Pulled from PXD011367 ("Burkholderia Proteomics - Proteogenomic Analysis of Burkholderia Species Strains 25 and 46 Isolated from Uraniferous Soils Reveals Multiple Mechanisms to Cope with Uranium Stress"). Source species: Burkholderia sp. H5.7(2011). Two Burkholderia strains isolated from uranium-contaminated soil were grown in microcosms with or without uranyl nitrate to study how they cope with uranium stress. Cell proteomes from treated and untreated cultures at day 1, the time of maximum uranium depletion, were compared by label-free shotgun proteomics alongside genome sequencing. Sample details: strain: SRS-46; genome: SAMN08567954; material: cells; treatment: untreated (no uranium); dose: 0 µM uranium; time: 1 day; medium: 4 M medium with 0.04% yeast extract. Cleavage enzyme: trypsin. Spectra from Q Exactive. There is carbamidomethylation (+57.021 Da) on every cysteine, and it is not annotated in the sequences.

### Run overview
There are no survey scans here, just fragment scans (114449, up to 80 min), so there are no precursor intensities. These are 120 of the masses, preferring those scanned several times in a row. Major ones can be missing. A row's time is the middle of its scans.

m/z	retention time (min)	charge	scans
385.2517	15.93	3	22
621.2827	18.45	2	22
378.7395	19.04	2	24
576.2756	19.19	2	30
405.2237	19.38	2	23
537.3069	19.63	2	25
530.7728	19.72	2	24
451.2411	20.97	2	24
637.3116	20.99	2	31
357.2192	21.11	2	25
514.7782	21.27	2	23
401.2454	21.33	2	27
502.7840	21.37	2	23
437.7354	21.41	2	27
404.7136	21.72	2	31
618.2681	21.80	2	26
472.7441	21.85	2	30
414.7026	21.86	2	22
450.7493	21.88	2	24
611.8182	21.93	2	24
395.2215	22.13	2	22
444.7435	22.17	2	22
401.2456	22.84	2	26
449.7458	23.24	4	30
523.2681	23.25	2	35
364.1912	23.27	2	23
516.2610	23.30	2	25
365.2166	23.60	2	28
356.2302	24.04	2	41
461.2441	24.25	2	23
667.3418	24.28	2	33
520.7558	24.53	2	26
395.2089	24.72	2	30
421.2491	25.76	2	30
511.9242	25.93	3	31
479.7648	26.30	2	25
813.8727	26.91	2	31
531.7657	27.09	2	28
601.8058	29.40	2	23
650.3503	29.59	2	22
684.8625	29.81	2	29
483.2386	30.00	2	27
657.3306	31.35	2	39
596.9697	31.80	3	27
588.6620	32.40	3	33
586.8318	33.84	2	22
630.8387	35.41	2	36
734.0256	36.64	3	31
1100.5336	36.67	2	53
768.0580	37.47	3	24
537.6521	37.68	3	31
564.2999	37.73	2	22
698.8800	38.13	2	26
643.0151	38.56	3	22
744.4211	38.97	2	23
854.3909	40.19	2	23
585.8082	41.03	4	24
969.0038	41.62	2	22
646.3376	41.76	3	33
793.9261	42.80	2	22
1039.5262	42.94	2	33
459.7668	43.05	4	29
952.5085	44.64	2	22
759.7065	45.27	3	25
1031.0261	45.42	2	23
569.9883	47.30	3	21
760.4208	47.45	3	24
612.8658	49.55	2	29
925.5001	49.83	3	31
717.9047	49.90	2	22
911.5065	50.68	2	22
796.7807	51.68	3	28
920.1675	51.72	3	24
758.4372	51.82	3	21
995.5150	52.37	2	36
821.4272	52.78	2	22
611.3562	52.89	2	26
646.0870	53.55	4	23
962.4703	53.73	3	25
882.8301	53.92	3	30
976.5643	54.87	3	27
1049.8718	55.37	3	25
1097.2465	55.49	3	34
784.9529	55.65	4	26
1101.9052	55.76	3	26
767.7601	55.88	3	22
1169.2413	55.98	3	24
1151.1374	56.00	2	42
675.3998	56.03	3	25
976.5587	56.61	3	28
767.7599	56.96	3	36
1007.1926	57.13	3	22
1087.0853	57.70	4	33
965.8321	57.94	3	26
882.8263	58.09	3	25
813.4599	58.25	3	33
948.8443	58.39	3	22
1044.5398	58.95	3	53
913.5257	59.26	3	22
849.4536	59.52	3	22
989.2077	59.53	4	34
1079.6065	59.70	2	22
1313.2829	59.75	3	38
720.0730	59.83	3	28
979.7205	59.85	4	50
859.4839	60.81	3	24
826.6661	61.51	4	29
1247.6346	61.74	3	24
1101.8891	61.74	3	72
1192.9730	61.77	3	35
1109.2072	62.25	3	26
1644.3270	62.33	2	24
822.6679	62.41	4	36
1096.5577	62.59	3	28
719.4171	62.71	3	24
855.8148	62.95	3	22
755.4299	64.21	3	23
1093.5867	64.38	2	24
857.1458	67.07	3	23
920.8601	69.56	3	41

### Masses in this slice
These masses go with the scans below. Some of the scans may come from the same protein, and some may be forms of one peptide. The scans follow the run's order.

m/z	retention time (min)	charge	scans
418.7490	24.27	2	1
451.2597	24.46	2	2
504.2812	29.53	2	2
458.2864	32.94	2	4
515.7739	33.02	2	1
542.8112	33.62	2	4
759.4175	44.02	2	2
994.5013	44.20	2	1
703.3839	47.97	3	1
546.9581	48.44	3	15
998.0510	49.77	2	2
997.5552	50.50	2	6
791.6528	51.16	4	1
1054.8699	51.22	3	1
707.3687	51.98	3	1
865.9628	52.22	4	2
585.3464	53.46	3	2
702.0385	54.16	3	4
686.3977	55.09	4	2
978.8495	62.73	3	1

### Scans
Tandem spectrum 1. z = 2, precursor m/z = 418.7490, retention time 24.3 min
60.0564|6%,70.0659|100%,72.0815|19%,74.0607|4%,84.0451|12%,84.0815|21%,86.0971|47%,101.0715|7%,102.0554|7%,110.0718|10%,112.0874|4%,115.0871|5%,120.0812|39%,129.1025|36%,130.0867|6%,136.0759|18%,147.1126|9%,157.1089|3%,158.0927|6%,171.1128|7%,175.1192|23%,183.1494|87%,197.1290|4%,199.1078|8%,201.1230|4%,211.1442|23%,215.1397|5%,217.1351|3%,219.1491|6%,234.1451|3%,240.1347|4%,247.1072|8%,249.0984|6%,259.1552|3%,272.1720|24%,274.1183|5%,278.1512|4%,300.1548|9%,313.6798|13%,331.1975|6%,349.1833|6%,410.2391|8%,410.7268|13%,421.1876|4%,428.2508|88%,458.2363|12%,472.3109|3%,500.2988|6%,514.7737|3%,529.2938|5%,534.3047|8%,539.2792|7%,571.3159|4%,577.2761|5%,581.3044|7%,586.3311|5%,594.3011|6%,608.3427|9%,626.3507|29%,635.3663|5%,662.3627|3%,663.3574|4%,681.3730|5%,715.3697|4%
ID: PLPTPPSK
Confidence in the match: 99%
Source protein: Phosphate starvation-inducible protein PhoH (WJ53_05510, A0AB73FZT3, Burkholderia ubonensis)
Peak labels:
70.0659 → imm. P
74.0607 → imm. T
84.0815 → imm. K-NH3
86.0971 → imm. L/I
129.1025 → y1-H2O
130.0867 → y1-NH3
147.1126 → y1
171.1128 → internal PT-CO
183.1494 → a2
199.1078 → internal PT
211.1442 → b2
234.1451 → y2
313.6798 → y6++
331.1975 → y3
410.2391 → y4-H2O
428.2508 → y4
529.2938 → y5
608.3427 → y6-H2O
626.3507 → y6

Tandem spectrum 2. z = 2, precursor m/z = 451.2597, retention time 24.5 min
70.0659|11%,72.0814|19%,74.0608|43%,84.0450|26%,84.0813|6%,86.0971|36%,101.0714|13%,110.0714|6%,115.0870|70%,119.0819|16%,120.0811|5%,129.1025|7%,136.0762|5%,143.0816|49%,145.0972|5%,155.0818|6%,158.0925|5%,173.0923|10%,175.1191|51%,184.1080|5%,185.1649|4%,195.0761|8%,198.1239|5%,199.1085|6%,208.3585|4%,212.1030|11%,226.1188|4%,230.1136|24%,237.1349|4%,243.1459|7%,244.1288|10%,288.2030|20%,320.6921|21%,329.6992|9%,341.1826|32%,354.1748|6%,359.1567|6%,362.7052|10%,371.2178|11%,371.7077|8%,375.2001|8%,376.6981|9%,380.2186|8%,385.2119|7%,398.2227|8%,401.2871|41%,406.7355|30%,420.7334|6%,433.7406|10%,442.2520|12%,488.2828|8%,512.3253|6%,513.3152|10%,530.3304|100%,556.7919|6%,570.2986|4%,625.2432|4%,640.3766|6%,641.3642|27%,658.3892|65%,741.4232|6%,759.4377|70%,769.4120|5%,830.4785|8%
ID: AATQELIR
Confidence in the match: 99%
Source protein: Phosphate starvation-inducible protein PhoH (WJ53_05510, A0AB73FZT3, Burkholderia ubonensis)
Peak labels:
74.0608 → imm. T
84.0450 → imm. E-H2O
86.0971 → imm. L/I
101.0714 → imm. Q
115.0870 → a2
143.0816 → b2
145.0972 → internal AT-CO
155.0818 → internal AT-H2O
158.0925 → y1-NH3
173.0923 → internal AT
175.1191 → y1
212.1030 → internal TQ-H2O
226.1188 → b3-H2O
230.1136 → internal TQ
244.1288 → b3
288.2030 → y2
320.6921 → y5-H2O++
329.6992 → y5++
354.1748 → b4-H2O
359.1567 → internal TQE
371.2178 → y6-H2O++
371.7077 → y6-NH3++
380.2186 → y6++
401.2871 → y3
406.7355 → y7-H2O++
442.2520 → precursor-H2O++
530.3304 → y4
640.3766 → y5-H2O
641.3642 → y5-NH3
658.3892 → y5
741.4232 → y6-H2O
759.4377 → y6
830.4785 → y7

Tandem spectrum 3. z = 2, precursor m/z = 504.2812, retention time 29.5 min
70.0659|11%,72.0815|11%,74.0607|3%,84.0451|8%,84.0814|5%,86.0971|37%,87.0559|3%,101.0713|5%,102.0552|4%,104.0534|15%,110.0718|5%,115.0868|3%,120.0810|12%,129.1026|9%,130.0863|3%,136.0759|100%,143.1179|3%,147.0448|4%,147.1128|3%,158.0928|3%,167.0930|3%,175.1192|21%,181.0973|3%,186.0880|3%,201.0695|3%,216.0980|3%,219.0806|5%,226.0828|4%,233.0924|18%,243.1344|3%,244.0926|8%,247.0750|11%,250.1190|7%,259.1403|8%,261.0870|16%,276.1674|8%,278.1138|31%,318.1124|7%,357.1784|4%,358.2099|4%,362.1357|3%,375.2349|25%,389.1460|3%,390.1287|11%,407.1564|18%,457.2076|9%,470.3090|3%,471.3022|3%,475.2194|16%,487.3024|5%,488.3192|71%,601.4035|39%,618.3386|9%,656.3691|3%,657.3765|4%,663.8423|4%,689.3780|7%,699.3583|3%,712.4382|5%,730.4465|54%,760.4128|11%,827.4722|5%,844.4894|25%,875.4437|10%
ID: YNEIIVTR
Confidence in the match: 99%
Source protein: Phosphate starvation-inducible protein PhoH (WJ53_05510, A0AB73FZT3, Burkholderia ubonensis)
Peak labels:
72.0815 → imm. V
74.0607 → imm. T
84.0451 → imm. E-H2O
86.0971 → imm. L/I
87.0559 → imm. N
102.0552 → imm. E
136.0759 → imm. Y
158.0928 → y1-NH3
175.1192 → y1
216.0980 → internal NE-CO
226.0828 → internal NE-H2O
243.1344 → internal EI
244.0926 → internal NE
250.1190 → a2
259.1403 → y2-NH3
261.0870 → b2-NH3
276.1674 → y2
278.1138 → b2
357.1784 → internal NEI
358.2099 → y3-NH3
375.2349 → y3
389.1460 → b3-H2O
390.1287 → b3-NH3
407.1564 → b3
470.3090 → y4-H2O
488.3192 → y4
601.4035 → y5
712.4382 → y6-H2O
730.4465 → y6
844.4894 → y7

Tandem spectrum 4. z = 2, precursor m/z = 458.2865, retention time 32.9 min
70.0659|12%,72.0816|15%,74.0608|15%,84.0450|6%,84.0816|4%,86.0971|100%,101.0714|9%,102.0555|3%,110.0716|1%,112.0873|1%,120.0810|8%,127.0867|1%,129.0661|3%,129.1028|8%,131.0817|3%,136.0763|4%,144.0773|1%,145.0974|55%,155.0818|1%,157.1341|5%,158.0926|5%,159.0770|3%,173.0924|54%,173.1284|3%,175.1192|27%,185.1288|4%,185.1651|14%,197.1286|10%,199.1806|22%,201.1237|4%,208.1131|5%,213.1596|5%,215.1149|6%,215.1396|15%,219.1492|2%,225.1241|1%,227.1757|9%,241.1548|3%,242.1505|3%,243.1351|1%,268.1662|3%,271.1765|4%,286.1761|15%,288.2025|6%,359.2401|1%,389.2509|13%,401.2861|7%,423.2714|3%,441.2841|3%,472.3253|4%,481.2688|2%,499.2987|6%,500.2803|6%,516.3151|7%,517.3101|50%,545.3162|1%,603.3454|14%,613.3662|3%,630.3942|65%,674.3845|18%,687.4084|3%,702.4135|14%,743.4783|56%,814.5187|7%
ID: TALLQTLR
Confidence in the match: 99%
Source protein: Phosphate starvation-inducible protein PhoH (WJ53_05510, A0AB73FZT3, Burkholderia ubonensis)
Peak labels:
74.0608 → a1
84.0450 → imm. Q-NH3
86.0971 → imm. L/I
101.0714 → imm. Q
112.0873 → imm. R-NH3
145.0974 → a2
155.0818 → b2-H2O
157.1341 → internal AL-CO
158.0926 → y1-NH3
173.0924 → b2
175.1192 → y1
185.1288 → internal AL
197.1286 → internal TL-H2O
199.1806 → internal LL-CO
215.1396 → internal TL
227.1757 → internal LL
242.1505 → internal LQ
268.1662 → b3-H2O
271.1765 → y2-NH3
286.1761 → b3
288.2025 → y2
389.2509 → y3
499.2987 → y4-H2O
500.2803 → y4-NH3
517.3101 → y4
613.3662 → y5-NH3
630.3942 → y5
743.4783 → y6
814.5187 → y7

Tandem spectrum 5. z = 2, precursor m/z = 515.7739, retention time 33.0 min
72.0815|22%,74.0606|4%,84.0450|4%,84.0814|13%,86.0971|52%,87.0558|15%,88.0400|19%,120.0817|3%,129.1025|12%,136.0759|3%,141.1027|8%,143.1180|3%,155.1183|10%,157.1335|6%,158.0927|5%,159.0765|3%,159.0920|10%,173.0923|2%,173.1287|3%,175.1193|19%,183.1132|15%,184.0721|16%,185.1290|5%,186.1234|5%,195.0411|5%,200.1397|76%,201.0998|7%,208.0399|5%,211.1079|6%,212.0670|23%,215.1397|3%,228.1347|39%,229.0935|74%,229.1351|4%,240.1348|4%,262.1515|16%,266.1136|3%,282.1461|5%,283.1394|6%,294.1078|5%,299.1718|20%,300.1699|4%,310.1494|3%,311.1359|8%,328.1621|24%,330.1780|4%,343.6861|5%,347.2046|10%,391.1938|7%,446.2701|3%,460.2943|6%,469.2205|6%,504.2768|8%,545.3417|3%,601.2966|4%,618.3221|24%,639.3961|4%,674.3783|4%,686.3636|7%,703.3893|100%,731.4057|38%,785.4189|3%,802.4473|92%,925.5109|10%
ID: NNVWGITAR
Confidence in the match: 99%
Source protein: Phosphate starvation-inducible protein PhoH (WJ53_05510, A0AB73FZT3, Burkholderia ubonensis)
Peak labels:
72.0815 → imm. V
74.0606 → imm. T
86.0971 → imm. L/I
87.0558 → a1
158.0927 → y1-NH3
159.0920 → imm. W
173.0923 → internal TA
175.1193 → y1
201.0998 → a2
212.0670 → b2-NH3
215.1397 → internal IT
229.0935 → b2
300.1699 → a3
310.1494 → b3-H2O
311.1359 → b3-NH3
328.1621 → b3
330.1780 → y3-NH3
343.6861 → y6-NH3++
347.2046 → y3
686.3636 → y6-NH3
703.3893 → y6

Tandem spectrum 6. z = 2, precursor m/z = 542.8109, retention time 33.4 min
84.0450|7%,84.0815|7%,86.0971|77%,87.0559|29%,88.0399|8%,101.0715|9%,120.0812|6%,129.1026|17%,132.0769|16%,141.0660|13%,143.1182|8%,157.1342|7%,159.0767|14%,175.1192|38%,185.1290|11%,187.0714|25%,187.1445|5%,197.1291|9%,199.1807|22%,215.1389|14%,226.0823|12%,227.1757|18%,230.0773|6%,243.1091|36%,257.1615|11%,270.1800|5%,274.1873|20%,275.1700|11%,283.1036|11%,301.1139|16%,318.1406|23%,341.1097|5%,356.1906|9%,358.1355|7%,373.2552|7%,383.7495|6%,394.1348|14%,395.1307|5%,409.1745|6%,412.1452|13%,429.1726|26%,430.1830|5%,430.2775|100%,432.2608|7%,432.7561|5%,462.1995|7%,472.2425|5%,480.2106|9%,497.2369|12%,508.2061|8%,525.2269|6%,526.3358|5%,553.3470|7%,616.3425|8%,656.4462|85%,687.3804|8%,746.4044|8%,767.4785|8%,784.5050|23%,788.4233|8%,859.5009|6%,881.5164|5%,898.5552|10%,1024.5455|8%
ID: ADNQILGVVR
Confidence in the match: 99%
Source protein: Phosphate starvation-inducible protein PhoH (WJ53_05510, A0AB73FZT3, Burkholderia ubonensis)
Peak labels:
84.0450 → imm. Q-NH3
86.0971 → imm. L/I
87.0559 → imm. N
88.0399 → imm. D
101.0715 → imm. Q
159.0767 → a2
175.1192 → y1
187.0714 → b2
199.1807 → internal IL-CO
227.1757 → internal IL
230.0773 → internal DN
243.1091 → internal NQ
257.1615 → y2-NH3
270.1800 → internal LGV
274.1873 → y2
283.1036 → b3-H2O
301.1139 → b3
356.1906 → internal NQI
358.1355 → internal DNQ
373.2552 → y3
412.1452 → b4-NH3
429.1726 → b4
430.2775 → y4
525.2269 → b5-NH3
526.3358 → y5-NH3
656.4462 → y6
767.4785 → y7-NH3
784.5050 → y7
881.5164 → y8-NH3
898.5552 → y8

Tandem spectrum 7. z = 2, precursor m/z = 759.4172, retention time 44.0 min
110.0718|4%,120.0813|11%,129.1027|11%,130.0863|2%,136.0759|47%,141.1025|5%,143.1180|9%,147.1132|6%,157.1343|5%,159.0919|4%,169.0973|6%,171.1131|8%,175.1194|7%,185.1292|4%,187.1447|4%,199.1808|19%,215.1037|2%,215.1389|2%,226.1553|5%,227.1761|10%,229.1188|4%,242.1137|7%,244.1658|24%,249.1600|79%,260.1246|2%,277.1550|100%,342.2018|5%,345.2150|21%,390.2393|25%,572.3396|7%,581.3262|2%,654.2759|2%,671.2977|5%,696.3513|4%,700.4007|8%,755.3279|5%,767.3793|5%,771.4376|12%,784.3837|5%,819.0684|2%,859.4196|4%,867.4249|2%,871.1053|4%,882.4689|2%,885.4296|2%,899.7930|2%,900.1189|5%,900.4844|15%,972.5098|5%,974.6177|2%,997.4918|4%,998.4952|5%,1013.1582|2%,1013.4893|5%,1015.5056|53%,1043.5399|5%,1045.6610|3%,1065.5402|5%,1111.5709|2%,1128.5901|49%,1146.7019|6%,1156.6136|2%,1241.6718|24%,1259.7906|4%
ID: YLIIDEAQNLTPK
Confidence in the match: 99%
Source protein: Phosphate starvation-inducible protein PhoH (WJ53_05510, A0AB73FZT3, Burkholderia ubonensis)
Peak labels:
129.1027 → y1-H2O
130.0863 → y1-NH3
136.0759 → imm. Y
147.1132 → y1
187.1447 → internal LT-CO
199.1808 → internal LI-CO
215.1389 → internal LT
226.1553 → y2-H2O
227.1761 → internal LI
229.1188 → internal ID
244.1658 → y2
249.1600 → a2
277.1550 → b2
342.2018 → internal IID
345.2150 → y3
390.2393 → b3
572.3396 → y5
700.4007 → y6
771.4376 → y7
882.4689 → y8-H2O
900.4844 → y8
997.4918 → y9-H2O
998.4952 → y9-H2O 13C
1015.5056 → y9
1111.5709 → y10-NH3
1128.5901 → y10
1241.6718 → y11

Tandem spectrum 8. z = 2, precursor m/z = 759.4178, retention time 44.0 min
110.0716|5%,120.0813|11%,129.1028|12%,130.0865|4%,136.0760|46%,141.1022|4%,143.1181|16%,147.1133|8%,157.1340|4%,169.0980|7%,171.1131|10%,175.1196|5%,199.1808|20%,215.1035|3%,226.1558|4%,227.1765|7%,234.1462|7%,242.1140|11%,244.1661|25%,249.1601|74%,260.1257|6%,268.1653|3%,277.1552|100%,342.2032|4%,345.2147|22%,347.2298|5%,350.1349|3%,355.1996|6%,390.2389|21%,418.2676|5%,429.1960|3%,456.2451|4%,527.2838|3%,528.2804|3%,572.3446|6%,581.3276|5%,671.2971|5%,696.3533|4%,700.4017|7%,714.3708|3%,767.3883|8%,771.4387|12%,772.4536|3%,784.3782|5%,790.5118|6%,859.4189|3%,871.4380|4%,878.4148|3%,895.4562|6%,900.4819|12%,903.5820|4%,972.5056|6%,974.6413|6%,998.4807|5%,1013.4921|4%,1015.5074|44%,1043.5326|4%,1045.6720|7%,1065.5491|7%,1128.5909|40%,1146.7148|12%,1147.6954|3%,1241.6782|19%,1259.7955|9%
Same precursor as scan 7 and at about the same time. The peaks in common include scan 7's y3, y5, y6, y7, y8, y9, y10 and y11.
ID: YLIIDEAQNLTPK
Confidence in the match: 99%
Source protein: Phosphate starvation-inducible protein PhoH (WJ53_05510, A0AB73FZT3, Burkholderia ubonensis)
Peak labels:
129.1028 → y1-H2O
130.0865 → y1-NH3
136.0760 → imm. Y
147.1133 → y1
199.1808 → internal LI-CO
226.1558 → y2-H2O
227.1765 → internal LI
244.1661 → y2
249.1601 → a2
277.1552 → b2
342.2032 → internal IID
345.2147 → y3
390.2389 → b3
429.1960 → internal IDEA
572.3446 → y5
700.4017 → y6
771.4387 → y7
900.4819 → y8
998.4807 → y9-NH3
1015.5074 → y9
1128.5909 → y10
1241.6782 → y11

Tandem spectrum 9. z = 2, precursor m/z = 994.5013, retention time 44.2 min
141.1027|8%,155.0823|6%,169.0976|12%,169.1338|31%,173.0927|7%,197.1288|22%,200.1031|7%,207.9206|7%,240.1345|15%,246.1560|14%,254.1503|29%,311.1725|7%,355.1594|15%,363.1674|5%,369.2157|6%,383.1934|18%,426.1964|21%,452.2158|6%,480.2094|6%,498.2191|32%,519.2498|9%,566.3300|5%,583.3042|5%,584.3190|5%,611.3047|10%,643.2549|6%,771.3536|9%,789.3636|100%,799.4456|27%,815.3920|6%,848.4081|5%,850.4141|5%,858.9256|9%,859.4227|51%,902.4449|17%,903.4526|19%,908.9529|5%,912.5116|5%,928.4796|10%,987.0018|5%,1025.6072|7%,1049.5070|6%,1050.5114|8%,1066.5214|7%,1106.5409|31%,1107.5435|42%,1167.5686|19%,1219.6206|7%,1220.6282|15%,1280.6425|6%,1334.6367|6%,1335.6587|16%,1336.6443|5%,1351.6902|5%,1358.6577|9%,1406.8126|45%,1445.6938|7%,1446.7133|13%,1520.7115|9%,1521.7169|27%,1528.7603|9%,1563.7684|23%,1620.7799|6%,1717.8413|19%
ID: ATVPVGEDIGFLPGTEEEK
Confidence in the match: 99%
Source protein: Phosphate starvation-inducible protein PhoH (WJ53_05510, A0AB73FZT3, Burkholderia ubonensis)
Peak labels:
155.0823 → b2-H2O
173.0927 → b2
254.1503 → b3-H2O
369.2157 → b4
383.1934 → internal PVGE
498.2191 → internal PVGED
611.3047 → internal PVGEDI
643.2549 → internal PGTEEE
771.3536 → y7-H2O
789.3636 → y7
850.4141 → y16-NH3++
858.9256 → y16++
902.4449 → y8
903.4526 → y8 13C
1049.5070 → y9
1106.5409 → y10
1107.5435 → y10 13C
1219.6206 → y11
1334.6367 → y12
1445.6938 → y13-H2O
1520.7115 → y14

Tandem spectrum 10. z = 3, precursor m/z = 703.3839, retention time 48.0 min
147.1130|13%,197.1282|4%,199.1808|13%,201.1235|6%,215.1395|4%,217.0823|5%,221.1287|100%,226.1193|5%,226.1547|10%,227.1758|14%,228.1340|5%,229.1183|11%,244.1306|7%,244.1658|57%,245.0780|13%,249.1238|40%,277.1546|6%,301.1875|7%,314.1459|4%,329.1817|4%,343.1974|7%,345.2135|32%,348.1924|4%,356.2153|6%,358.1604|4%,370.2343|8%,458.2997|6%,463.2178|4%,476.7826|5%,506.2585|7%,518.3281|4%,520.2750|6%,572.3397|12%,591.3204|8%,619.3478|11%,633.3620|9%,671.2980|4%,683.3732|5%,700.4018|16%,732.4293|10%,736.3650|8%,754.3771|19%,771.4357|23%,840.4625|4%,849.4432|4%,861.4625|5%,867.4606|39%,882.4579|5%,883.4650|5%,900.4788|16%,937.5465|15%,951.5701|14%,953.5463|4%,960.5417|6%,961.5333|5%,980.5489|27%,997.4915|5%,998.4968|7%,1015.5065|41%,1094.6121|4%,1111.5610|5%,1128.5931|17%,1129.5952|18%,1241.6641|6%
Compared with scan 8, this peptide measures about 590.31 Da heavier. The peaks in common include that scan's y3, y5, y6, y7, y8, y9, y10 and y11. Shifted by that mass: scan 8's b2 to 867.4606 (b7 here), b3 to 980.5489 (b8 here).
ID: TFVDKYLIIDEAQNLTPK
Confidence in the match: 99%
Source protein: Phosphate starvation-inducible protein PhoH (WJ53_05510, A0AB73FZT3, Burkholderia ubonensis)
Peak labels:
147.1130 → y1
197.1282 → internal LT-H2O
199.1808 → internal LI-CO
201.1235 → internal ID-CO
215.1395 → internal LT
217.0823 → internal DE-CO
221.1287 → a2
226.1547 → y2-H2O
227.1758 → internal LI
228.1340 → internal NL
229.1183 → internal ID
244.1306 → internal DK
244.1658 → y2
245.0780 → internal DE
249.1238 → b2
277.1546 → internal YL
314.1459 → internal AQN
329.1817 → internal NLT
343.1974 → internal VDK
345.2135 → y3
348.1924 → b3
358.1604 → internal IDE
458.2997 → y4
463.2178 → b4
506.2585 → internal VDKY
520.2750 → internal DKYL
572.3397 → y5
591.3204 → b5
683.3732 → y6-NH3
700.4018 → y6
736.3650 → b6-H2O
754.3771 → b6
771.4357 → y7
849.4432 → b7-H2O
867.4606 → b7
882.4579 → b15++
900.4788 → y8
980.5489 → b8
997.4915 → y9-H2O
1015.5065 → y9
1111.5610 → y10-NH3
1128.5931 → y10
1129.5952 → y10 13C
1241.6641 → y11

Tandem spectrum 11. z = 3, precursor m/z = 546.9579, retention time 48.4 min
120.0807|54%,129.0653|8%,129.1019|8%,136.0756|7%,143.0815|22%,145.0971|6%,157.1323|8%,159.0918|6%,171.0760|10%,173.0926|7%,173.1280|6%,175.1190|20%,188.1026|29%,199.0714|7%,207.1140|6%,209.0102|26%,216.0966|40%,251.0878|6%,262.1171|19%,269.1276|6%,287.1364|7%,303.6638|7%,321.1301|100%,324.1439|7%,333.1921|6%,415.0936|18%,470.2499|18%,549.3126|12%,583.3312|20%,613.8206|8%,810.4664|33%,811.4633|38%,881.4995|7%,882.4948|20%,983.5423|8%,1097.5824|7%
ID: unidentified

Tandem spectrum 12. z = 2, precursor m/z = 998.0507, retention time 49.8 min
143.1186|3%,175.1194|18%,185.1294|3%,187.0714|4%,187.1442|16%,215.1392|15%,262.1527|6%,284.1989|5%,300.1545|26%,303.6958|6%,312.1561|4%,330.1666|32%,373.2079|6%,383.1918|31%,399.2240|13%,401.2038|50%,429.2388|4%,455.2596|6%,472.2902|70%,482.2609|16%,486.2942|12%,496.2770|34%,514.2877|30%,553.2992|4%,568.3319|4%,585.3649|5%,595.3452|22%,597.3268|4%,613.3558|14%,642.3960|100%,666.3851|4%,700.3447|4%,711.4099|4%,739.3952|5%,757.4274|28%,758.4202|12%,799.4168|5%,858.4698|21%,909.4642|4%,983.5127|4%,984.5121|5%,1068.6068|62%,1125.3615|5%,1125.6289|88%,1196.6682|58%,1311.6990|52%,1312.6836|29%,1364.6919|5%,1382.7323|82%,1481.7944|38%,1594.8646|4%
ID: TLDALVADAGPITN[+0.9840]GIPLSR
Confidence in the match: 99%
Source protein: a variant or close relative of Phosphate starvation-inducible protein PhoH (WJ53_05510, A0AB73FZT3, Burkholderia ubonensis)
Peak labels:
175.1194 → y1
185.1294 → internal AL
187.0714 → internal DA
187.1442 → a2
215.1392 → b2
262.1527 → y2
284.1989 → internal ALV
300.1545 → internal LDA
312.1561 → b3-H2O
330.1666 → b3
373.2079 → a4
383.1918 → b4-H2O
399.2240 → internal DALV
401.2038 → b4
455.2596 → y4-NH3
472.2902 → y4
486.2942 → a5
496.2770 → b5-H2O
514.2877 → b5
585.3649 → a6
595.3452 → b6-H2O
597.3268 → internal PITN[+0.9840]GI
613.3558 → b6
642.3960 → y6
666.3851 → b7-H2O
757.4274 → y7
799.4168 → b8
858.4698 → y8
909.4642 → b10-H2O
1068.6068 → y10
1125.6289 → y11
1196.6682 → y12
1311.6990 → y13
1382.7323 → y14
1481.7944 → y15
1594.8646 → y16

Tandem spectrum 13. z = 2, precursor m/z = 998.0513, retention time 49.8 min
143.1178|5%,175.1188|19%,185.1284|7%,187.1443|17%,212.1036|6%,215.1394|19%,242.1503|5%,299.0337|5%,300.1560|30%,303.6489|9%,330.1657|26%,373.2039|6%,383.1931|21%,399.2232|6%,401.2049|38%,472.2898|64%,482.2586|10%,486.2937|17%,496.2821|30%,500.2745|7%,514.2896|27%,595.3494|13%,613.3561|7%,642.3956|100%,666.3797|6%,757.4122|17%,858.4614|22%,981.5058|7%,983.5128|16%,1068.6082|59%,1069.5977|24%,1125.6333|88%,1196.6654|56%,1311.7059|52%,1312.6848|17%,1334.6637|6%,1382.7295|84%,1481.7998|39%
Same precursor as scan 12 and at about the same time. Shared peaks include that scan's y7, y8, y10, y11, y12, y13, y14 and y15.
ID: TLDALVADAGPITN[+0.9840]GIPLSR
Confidence in the match: 99%
Source protein: a variant or close relative of Phosphate starvation-inducible protein PhoH (WJ53_05510, A0AB73FZT3, Burkholderia ubonensis)
Peak labels:
175.1188 → y1
185.1284 → internal AL
187.1443 → a2
215.1394 → b2
300.1560 → internal LDA
330.1657 → b3
383.1931 → b4-H2O
399.2232 → internal DALV
401.2049 → b4
472.2898 → y4
486.2937 → a5
496.2821 → b5-H2O
514.2896 → b5
595.3494 → b6-H2O
613.3561 → b6
642.3956 → y6
666.3797 → b7-H2O
757.4122 → y7
858.4614 → y8
1068.6082 → y10
1125.6333 → y11
1196.6654 → y12
1311.7059 → y13
1382.7295 → y14
1481.7998 → y15

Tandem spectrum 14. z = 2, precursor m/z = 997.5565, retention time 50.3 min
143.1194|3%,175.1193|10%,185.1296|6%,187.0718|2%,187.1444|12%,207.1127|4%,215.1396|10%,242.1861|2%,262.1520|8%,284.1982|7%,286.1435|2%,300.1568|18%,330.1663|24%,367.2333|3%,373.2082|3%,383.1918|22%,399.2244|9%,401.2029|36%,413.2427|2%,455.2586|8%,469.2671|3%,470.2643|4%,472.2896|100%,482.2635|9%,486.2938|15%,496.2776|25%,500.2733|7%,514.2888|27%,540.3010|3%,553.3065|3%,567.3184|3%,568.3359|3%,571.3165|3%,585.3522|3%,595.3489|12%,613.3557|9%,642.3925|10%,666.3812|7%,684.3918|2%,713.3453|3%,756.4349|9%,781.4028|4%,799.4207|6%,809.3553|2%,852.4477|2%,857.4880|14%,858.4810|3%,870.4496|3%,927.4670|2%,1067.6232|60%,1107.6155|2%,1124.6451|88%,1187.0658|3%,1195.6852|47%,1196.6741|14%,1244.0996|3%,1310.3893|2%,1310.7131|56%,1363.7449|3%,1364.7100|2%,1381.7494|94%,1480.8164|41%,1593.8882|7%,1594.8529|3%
Relative to scan 12, the neutral mass is about 0.99 Da lighter. The peaks in common include that scan's b4, b5, b6, b8, y1, y2, y4 and y6. Moved by the same mass: scan 12's y7 to 756.4349, y8 to 857.4880, y10 to 1067.6232, y11 to 1124.6451, y12 to 1195.6852.
ID: TLDALVADAGPITNGIPLSR
Confidence in the match: 99%
Source protein: a variant or close relative of Phosphate starvation-inducible protein PhoH (WJ53_05510, A0AB73FZT3, Burkholderia ubonensis)
Peak labels:
175.1193 → y1
185.1296 → internal AL
187.0718 → internal DA
187.1444 → a2
215.1396 → b2
262.1520 → y2
284.1982 → internal ALV
300.1568 → internal LDA
330.1663 → b3
373.2082 → a4
383.1918 → b4-H2O
399.2244 → internal DALV
401.2029 → b4
413.2427 → internal LDAL
455.2586 → y4-NH3
472.2896 → y4
486.2938 → a5
496.2776 → b5-H2O
514.2888 → b5
595.3489 → b6-H2O
613.3557 → b6
642.3925 → y6
666.3812 → b7-H2O
684.3918 → b7
756.4349 → y7
781.4028 → b8-H2O
799.4207 → b8
852.4477 → b9-H2O
857.4880 → y8
870.4496 → b9
1067.6232 → y10
1107.6155 → y11-NH3
1124.6451 → y11
1195.6852 → y12
1310.7131 → y13
1363.7449 → y14-H2O
1364.7100 → y14-NH3
1381.7494 → y14
1480.8164 → y15
1593.8882 → y16

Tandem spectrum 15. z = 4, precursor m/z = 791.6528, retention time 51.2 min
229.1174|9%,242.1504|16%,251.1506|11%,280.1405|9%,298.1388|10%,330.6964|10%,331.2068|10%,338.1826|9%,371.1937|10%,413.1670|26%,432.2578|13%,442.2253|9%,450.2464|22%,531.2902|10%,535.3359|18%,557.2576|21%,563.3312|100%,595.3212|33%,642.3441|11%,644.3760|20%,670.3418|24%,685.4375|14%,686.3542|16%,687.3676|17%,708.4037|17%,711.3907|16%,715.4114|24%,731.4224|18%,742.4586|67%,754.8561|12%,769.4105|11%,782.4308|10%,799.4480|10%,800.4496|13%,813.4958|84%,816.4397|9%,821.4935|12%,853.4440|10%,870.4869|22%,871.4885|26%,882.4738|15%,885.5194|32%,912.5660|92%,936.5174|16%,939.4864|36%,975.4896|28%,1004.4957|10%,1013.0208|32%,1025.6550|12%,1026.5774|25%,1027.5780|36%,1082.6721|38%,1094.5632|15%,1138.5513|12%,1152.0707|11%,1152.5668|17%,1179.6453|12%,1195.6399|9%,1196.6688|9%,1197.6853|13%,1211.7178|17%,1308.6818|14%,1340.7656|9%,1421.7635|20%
ID: AHALGLPAEDYFNDQVLEDKDLLYTGVR with an M+1 precursor
Confidence in the match: 99%
Source protein: Phosphate starvation-inducible protein PhoH (WJ53_05510, A0AB73FZT3, Burkholderia ubonensis)
Peak labels:
242.1504 → internal ALG
280.1405 → b3
298.1388 → internal PAE
330.6964 → b7++
331.2068 → y3
413.1670 → internal PAED
432.2578 → y4
450.2464 → b5
535.3359 → a6
563.3312 → b6
595.3212 → y5
708.4037 → y6
711.3907 → y12++
731.4224 → b8
816.4397 → y14-NH3++
821.4935 → y7
882.4738 → y15++
936.5174 → y8
939.4864 → y16++
975.4896 → b10
1004.4957 → y17-NH3++
1013.0208 → y17++
1094.5632 → y18++
1138.5513 → b11
1152.0707 → y19++
1152.5668 → y19++ 13C
1179.6453 → y10
1308.6818 → y11
1421.7635 → y12

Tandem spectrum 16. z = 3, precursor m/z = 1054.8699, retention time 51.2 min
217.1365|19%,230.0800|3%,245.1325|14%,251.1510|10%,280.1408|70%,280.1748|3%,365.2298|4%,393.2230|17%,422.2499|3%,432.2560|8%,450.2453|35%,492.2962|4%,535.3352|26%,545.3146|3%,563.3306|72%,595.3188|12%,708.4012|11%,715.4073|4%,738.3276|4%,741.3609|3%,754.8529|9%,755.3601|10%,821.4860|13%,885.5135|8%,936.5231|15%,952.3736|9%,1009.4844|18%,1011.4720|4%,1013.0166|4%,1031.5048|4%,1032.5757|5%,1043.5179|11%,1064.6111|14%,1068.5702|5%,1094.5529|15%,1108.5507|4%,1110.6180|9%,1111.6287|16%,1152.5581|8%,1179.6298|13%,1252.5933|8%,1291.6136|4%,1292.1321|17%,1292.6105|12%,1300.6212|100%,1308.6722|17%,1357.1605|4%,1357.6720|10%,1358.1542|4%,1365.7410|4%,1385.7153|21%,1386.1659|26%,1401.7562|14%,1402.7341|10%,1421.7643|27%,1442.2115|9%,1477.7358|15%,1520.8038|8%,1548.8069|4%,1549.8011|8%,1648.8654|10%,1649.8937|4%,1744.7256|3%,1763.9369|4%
ID: AHALGLPAEDYFNDQVLEDKDLLYTGVR
Confidence in the match: 98%
Source protein: Phosphate starvation-inducible protein PhoH (WJ53_05510, A0AB73FZT3, Burkholderia ubonensis)
Peak labels:
280.1408 → b3
365.2298 → a4
393.2230 → b4
422.2499 → a5
432.2560 → y4
450.2453 → b5
535.3352 → a6
545.3146 → b6-H2O
563.3306 → b6
595.3188 → y5
708.4012 → y6
821.4860 → y7
936.5231 → y8
1013.0166 → y17++
1064.6111 → y9
1094.5529 → y18++
1179.6298 → y10
1291.6136 → y22-H2O++
1292.1321 → y22-NH3++
1300.6212 → y22++
1308.6722 → y11
1357.1605 → y23++
1357.6720 → b24-NH3++
1421.7643 → y12
1442.2115 → y25++
1477.7358 → y26++
1520.8038 → y13
1648.8654 → y14
1763.9369 → y15

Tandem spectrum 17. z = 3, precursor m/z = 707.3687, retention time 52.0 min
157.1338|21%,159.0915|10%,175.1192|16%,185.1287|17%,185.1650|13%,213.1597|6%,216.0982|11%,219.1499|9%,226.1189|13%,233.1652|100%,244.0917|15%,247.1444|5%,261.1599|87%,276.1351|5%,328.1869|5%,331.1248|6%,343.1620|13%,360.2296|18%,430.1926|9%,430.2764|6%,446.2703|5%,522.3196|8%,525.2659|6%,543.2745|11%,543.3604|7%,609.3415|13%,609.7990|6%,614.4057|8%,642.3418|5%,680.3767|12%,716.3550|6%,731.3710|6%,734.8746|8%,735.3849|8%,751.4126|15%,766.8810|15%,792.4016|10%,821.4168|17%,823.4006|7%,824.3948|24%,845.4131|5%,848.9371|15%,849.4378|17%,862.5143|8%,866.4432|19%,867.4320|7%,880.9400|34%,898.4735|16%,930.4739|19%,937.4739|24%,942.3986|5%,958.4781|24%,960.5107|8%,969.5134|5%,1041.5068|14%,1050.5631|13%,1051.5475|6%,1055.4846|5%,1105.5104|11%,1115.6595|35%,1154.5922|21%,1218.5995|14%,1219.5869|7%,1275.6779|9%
ID: LFVLDTNVLM[+15.9949]HDPSSLFR
Confidence in the match: 99%
Source protein: Phosphate starvation-inducible protein PhoH (WJ53_05510, A0AB73FZT3, Burkholderia ubonensis)
Peak labels:
175.1192 → y1
185.1650 → internal VL-CO
213.1597 → internal VL
216.0982 → internal TN
219.1499 → internal FV-CO
233.1652 → a2
247.1444 → internal FV
261.1599 → b2
328.1869 → internal VLD
331.1248 → internal DTN
360.2296 → b3
430.1926 → internal DTNV
609.3415 → y5
609.7990 → y10++
716.3550 → y12++
766.8810 → y13++
821.4168 → y7
824.3948 → y14++
848.9371 → y15-CH4SO++
849.4378 → y15-CH4SO++ 13C
880.9400 → y15++
898.4735 → y16-CH4SO++
930.4739 → y16++
958.4781 → y8
1041.5068 → y9-CH4SO
1105.5104 → y9
1154.5922 → y10-CH4SO
1218.5995 → y10
Probable second peptide in the scan: ALEAGDISHLPGVTFALGVVR/3 at m/z 708.06, with b2 185.1287, y4 430.2764, y5 543.3604, y8 862.5143, y11 1115.6595

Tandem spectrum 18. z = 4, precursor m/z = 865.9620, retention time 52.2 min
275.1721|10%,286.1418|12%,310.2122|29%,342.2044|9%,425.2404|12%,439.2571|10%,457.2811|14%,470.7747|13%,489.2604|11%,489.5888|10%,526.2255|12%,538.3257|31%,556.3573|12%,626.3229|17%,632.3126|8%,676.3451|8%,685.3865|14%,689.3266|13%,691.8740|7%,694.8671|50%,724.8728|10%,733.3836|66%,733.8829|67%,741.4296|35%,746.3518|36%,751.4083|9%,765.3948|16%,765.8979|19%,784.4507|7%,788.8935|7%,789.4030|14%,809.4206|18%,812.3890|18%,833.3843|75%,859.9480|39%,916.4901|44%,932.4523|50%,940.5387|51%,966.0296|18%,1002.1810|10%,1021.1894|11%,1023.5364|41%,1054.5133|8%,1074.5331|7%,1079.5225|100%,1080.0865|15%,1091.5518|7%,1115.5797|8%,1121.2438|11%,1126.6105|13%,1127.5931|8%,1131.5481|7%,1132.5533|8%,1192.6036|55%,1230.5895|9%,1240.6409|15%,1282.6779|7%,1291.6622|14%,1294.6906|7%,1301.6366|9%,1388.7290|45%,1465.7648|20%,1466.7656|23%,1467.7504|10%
ID: VTGPLVTSMLVNEFVYLEPQNGEPTFHALVR with an M+3 precursor
Confidence in the match: 55%
Source protein: Phosphate starvation-inducible protein PhoH (WJ53_05510, A0AB73FZT3, Burkholderia ubonensis), if the peptide is right
Peak labels:
470.7747 → y8++
489.2604 → y13+++
676.3451 → y12-NH3++
724.8728 → y13-NH3++
733.3836 → y13++
733.8829 → y13++ 13C
788.8935 → y14-H2O++
789.4030 → y14-NH3++
940.5387 → y8
1126.6105 → y10
1240.6409 → y11
1465.7648 → y13
1466.7656 → y13 13C

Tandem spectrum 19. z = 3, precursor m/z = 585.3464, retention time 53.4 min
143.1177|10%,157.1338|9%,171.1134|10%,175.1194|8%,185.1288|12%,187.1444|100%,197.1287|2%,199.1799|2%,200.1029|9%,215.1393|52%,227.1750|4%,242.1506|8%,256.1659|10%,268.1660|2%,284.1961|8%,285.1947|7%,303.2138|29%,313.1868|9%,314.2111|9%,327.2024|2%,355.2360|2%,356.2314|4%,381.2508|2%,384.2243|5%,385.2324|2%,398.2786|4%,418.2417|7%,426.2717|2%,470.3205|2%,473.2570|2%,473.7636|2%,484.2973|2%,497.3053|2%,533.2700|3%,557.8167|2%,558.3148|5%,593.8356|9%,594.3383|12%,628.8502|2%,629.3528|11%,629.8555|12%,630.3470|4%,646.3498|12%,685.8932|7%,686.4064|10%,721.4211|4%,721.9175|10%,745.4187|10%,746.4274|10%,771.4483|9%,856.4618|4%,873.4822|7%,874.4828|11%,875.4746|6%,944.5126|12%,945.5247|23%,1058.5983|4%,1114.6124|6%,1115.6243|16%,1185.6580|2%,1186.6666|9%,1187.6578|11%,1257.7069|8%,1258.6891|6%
ID: TLVALAAGLAQVLDDKR
Confidence in the match: 99%
Source protein: Phosphate starvation-inducible protein PhoH (WJ53_05510, A0AB73FZT3, Burkholderia ubonensis)
Peak labels:
143.1177 → internal VA-CO
157.1338 → internal AL-CO
171.1134 → internal VA
175.1194 → y1
185.1288 → internal AL
187.1444 → a2
197.1287 → b2-H2O
200.1029 → internal AQ
215.1393 → b2
242.1506 → internal AGL
256.1659 → internal ALA
284.1961 → internal LVA
303.2138 → y2
313.1868 → internal LAQ
314.2111 → b3
327.2024 → internal ALAA
355.2360 → internal VALA
418.2417 → y3
533.2700 → y4
557.8167 → y10++
628.8502 → y12++
646.3498 → y5
745.4187 → y6
856.4618 → y7-NH3
873.4822 → y7
944.5126 → y8
1114.6124 → y10
1185.6580 → y11

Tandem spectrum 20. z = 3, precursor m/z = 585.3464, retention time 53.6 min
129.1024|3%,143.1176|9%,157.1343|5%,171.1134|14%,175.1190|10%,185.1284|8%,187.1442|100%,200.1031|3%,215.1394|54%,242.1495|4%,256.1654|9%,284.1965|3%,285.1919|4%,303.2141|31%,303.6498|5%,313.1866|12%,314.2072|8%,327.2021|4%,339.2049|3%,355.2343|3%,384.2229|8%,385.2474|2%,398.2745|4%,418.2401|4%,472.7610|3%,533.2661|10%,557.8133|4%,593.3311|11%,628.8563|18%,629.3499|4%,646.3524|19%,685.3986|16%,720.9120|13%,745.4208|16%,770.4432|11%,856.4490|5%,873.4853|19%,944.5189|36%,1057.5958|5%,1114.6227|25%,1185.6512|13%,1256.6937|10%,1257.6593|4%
The same precursor as scan 19 and at about the same time. Shared peaks include that scan's y5, y6, y7, y8, y10, y10++, y11 and y12++.
ID: TLVALAAGLAQVLDDKR
Confidence in the match: 99%
Source protein: Phosphate starvation-inducible protein PhoH (WJ53_05510, A0AB73FZT3, Burkholderia ubonensis)
Peak labels:
143.1176 → internal VA-CO
157.1343 → internal AL-CO
171.1134 → internal VA
175.1190 → y1
185.1284 → internal AL
187.1442 → a2
200.1031 → internal AQ
215.1394 → b2
242.1495 → internal AGL
256.1654 → internal ALA
284.1965 → internal LVA
303.2141 → y2
313.1866 → internal LAQ
314.2072 → b3
327.2021 → internal ALAA
355.2343 → internal VALA
385.2474 → b4
418.2401 → y3
472.7610 → y8++
533.2661 → y4
557.8133 → y10++
593.3311 → y11++
628.8563 → y12++
646.3524 → y5
685.3986 → y13++
720.9120 → y14++
745.4208 → y6
770.4432 → y15++
856.4490 → y7-NH3
873.4853 → y7
944.5189 → y8
1057.5958 → y9
1114.6227 → y10
1185.6512 → y11
1256.6937 → y12

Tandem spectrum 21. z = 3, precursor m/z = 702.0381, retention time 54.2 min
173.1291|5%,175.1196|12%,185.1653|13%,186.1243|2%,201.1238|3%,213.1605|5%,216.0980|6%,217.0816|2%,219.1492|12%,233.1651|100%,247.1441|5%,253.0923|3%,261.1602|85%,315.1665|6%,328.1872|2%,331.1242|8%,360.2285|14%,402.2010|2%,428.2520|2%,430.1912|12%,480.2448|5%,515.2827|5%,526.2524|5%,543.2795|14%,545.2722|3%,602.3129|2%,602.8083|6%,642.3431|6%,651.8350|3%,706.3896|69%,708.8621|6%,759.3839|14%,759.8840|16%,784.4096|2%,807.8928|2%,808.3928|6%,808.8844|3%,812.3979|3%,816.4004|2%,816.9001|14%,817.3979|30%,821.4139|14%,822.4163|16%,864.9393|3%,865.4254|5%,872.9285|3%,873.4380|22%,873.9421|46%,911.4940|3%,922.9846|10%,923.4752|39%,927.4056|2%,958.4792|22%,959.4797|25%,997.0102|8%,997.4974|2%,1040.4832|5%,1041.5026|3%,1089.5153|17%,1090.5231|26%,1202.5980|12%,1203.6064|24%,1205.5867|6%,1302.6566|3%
Compared with scan 17, the neutral mass is about 15.99 Da lighter. Shared peaks include scan 17's b2, b3, y1, y7 and y8. Moved by the same mass, divided by the ion's charge: that scan's y9 to 1089.5153, y10 to 1202.5980, y14++ to 816.4004, y15++ to 872.9285.
ID: LFVLDTNVLMHDPSSLFR
Confidence in the match: 99%
Source protein: Phosphate starvation-inducible protein PhoH (WJ53_05510, A0AB73FZT3, Burkholderia ubonensis)
Peak labels:
173.1291 → internal SL-CO
175.1196 → y1
185.1653 → internal VL-CO
201.1238 → internal SL
213.1605 → internal VL
216.0980 → internal TN
217.0816 → internal DT
219.1492 → internal FV-CO
233.1651 → a2
247.1441 → internal FV
253.0923 → internal HD
261.1602 → b2
315.1665 → internal TNV
328.1872 → internal VLD
331.1242 → internal DTN
360.2285 → b3
402.2010 → y7-H2O++
428.2520 → internal TNVL
430.1912 → internal DTNV
642.3431 → b11++
706.3896 → y6
807.8928 → y14-NH3++
816.4004 → y14++
821.4139 → y7
872.9285 → y15++
958.4792 → y8
959.4797 → y8 13C
1089.5153 → y9
1202.5980 → y10

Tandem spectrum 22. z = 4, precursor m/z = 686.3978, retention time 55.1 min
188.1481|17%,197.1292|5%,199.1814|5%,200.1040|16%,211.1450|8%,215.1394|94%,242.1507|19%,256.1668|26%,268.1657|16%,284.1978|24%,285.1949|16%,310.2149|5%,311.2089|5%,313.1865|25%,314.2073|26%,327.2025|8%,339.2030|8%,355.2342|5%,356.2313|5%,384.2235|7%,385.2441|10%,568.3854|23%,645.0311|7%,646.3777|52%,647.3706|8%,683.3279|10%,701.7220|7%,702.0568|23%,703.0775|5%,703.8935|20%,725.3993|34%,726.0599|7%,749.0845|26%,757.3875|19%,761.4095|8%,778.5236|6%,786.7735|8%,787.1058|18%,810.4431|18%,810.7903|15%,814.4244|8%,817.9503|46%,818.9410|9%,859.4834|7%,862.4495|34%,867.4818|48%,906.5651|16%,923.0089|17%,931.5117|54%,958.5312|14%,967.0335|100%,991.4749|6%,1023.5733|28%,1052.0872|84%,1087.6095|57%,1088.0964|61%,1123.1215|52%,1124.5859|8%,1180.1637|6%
Compared with scan 19, the neutral mass is about 988.54 Da heavier. Recurring here: that scan's b2 and b3. Moved by the same mass, divided by the ion's charge: scan 19's y10++ to 1052.0872 (y18++ here), y12++ to 1123.1215 (y20++ here).
ID: TLVALAAGLAQVLDDKRYNEIIVTR
Confidence in the match: 99%
Source protein: Phosphate starvation-inducible protein PhoH (WJ53_05510, A0AB73FZT3, Burkholderia ubonensis)
Peak labels:
197.1292 → b2-H2O
200.1040 → internal AQ
215.1394 → b2
242.1507 → internal AGL
256.1668 → internal ALA
284.1978 → internal LVA
313.1865 → internal LAQ
314.2073 → b3
327.2025 → internal ALAA
355.2342 → internal VALA
385.2441 → b4
645.0311 → y16+++
646.3777 → y10++
701.7220 → y18+++
703.8935 → y11++
725.3993 → y19+++
749.0845 → y20+++
761.4095 → y12++
786.7735 → y21+++
787.1058 → y21+++ 13C
810.4431 → y22+++
817.9503 → y13++
867.4818 → y14++
923.0089 → y15-NH3++
931.5117 → y15++
958.5312 → y16-NH3++
967.0335 → y16++
1023.5733 → y17++
1052.0872 → y18++
1087.6095 → y19++
1123.1215 → y20++

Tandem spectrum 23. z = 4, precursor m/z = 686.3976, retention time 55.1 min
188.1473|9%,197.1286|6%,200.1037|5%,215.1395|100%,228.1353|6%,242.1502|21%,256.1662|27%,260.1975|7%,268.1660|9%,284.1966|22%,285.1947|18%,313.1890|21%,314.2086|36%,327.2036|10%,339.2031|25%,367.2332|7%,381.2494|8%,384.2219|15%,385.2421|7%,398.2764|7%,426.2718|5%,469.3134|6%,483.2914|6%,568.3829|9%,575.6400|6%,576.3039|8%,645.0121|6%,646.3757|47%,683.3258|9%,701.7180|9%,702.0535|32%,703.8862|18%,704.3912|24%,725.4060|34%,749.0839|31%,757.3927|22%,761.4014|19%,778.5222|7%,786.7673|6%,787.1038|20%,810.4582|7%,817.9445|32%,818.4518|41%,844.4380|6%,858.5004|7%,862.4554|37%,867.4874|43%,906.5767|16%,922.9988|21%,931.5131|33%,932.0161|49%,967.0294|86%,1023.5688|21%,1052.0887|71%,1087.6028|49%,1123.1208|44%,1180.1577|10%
Same precursor as scan 22 and at about the same time. The peaks in common include scan 22's y18++, y18+++, y19++, y19+++, y20++, y20+++, y21+++ and y22+++.
ID: TLVALAAGLAQVLDDKRYNEIIVTR
Confidence in the match: 99%
Source protein: Phosphate starvation-inducible protein PhoH (WJ53_05510, A0AB73FZT3, Burkholderia ubonensis)
Peak labels:
197.1286 → b2-H2O
200.1037 → internal AQ
215.1395 → b2
228.1353 → internal QV
242.1502 → internal AGL
256.1662 → internal ALA
284.1966 → internal LVA
313.1890 → internal LAQ
314.2086 → b3
327.2036 → internal ALAA
367.2332 → b4-H2O
385.2421 → b4
645.0121 → y16+++
646.3757 → y10++
701.7180 → y18+++
703.8862 → y11++
704.3912 → y11++ 13C
725.4060 → y19+++
749.0839 → y20+++
761.4014 → y12++
786.7673 → y21+++
810.4582 → y22+++
817.9445 → y13++
818.4518 → y13++ 13C
867.4874 → y14++
922.9988 → y15-NH3++
931.5131 → y15++
932.0161 → y15++ 13C
967.0294 → y16++
1023.5688 → y17++
1052.0887 → y18++
1087.6028 → y19++
1123.1208 → y20++

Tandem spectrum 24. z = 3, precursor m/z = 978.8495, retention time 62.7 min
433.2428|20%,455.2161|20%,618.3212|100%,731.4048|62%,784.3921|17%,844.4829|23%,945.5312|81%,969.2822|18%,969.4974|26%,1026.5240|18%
ID: EQNFALNLLMNPEIDFVTLLGQAGTGK with an M+1 precursor
Confidence in the match: 45%
Runners-up: EQN[+0.9840]FALNLLMNPEIDFVTLLGQAGTGK (5%); EQNFALN[+0.9840]LLMNPEIDFVTLLGQAGTGK (5%)
Source protein: Phosphate starvation-inducible protein PhoH (WJ53_05510, A0AB73FZT3, Burkholderia ubonensis), if the peptide is right
Peak labels (top candidate):
433.2428 → y5
455.2161 → internal PEID
618.3212 → y7
731.4048 → y8
844.4829 → y9
945.5312 → y10
1026.5240 → b9-NH3

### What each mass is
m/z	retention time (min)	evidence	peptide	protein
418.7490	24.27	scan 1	PLPTPPSK	Phosphate starvation-inducible protein PhoH (A0AB73FZT3)
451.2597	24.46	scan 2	AATQELIR	Phosphate starvation-inducible protein PhoH (A0AB73FZT3)
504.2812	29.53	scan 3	YNEIIVTR	Phosphate starvation-inducible protein PhoH (A0AB73FZT3)
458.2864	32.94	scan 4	TALLQTLR	Phosphate starvation-inducible protein PhoH (A0AB73FZT3)
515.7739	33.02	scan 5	NNVWGITAR	Phosphate starvation-inducible protein PhoH (A0AB73FZT3)
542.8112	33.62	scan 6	ADNQILGVVR	Phosphate starvation-inducible protein PhoH (A0AB73FZT3)
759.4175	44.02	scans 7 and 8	YLIIDEAQNLTPK	Phosphate starvation-inducible protein PhoH (A0AB73FZT3)
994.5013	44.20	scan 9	ATVPVGEDIGFLPGTEEEK	Phosphate starvation-inducible protein PhoH (A0AB73FZT3)
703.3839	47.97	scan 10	TFVDKYLIIDEAQNLTPK	Phosphate starvation-inducible protein PhoH (A0AB73FZT3)
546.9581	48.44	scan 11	no label	-
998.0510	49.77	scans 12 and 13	TLDALVADAGPITN[+0.9840]GIPLSR	a variant or close relative of Phosphate starvation-inducible protein PhoH (A0AB73FZT3)
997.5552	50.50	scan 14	TLDALVADAGPITNGIPLSR	a variant or close relative of Phosphate starvation-inducible protein PhoH (A0AB73FZT3)
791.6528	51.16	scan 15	AHALGLPAEDYFNDQVLEDKDLLYTGVR with an M+1 precursor	Phosphate starvation-inducible protein PhoH (A0AB73FZT3)
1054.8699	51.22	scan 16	AHALGLPAEDYFNDQVLEDKDLLYTGVR	Phosphate starvation-inducible protein PhoH (A0AB73FZT3)
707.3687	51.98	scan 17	LFVLDTNVLM[+15.9949]HDPSSLFR	Phosphate starvation-inducible protein PhoH (A0AB73FZT3)
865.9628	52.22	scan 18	VTGPLVTSMLVNEFVYLEPQNGEPTFHALVR with an M+3 precursor (uncertain)	Phosphate starvation-inducible protein PhoH (A0AB73FZT3), if the peptide is right
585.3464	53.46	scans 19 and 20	TLVALAAGLAQVLDDKR	Phosphate starvation-inducible protein PhoH (A0AB73FZT3)
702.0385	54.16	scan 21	LFVLDTNVLMHDPSSLFR	Phosphate starvation-inducible protein PhoH (A0AB73FZT3)
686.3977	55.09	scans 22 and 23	TLVALAAGLAQVLDDKRYNEIIVTR	Phosphate starvation-inducible protein PhoH (A0AB73FZT3)
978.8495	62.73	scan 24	EQNFALNLLMNPEIDFVTLLGQAGTGK with an M+1 precursor (only a guess)	Phosphate starvation-inducible protein PhoH (A0AB73FZT3), if the peptide is right

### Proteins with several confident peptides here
- Scans 1, 2, 3, 4, 5, 6, 7, 8, 9, 10, 12, 13, 14, 15, 16, 17, 19, 20, 21, 22 and 23: 14 peptides of Phosphate starvation-inducible protein PhoH (WJ53_05510, A0AB73FZT3, Burkholderia ubonensis) or of its close relatives. Scans 18 and 24 may belong here too.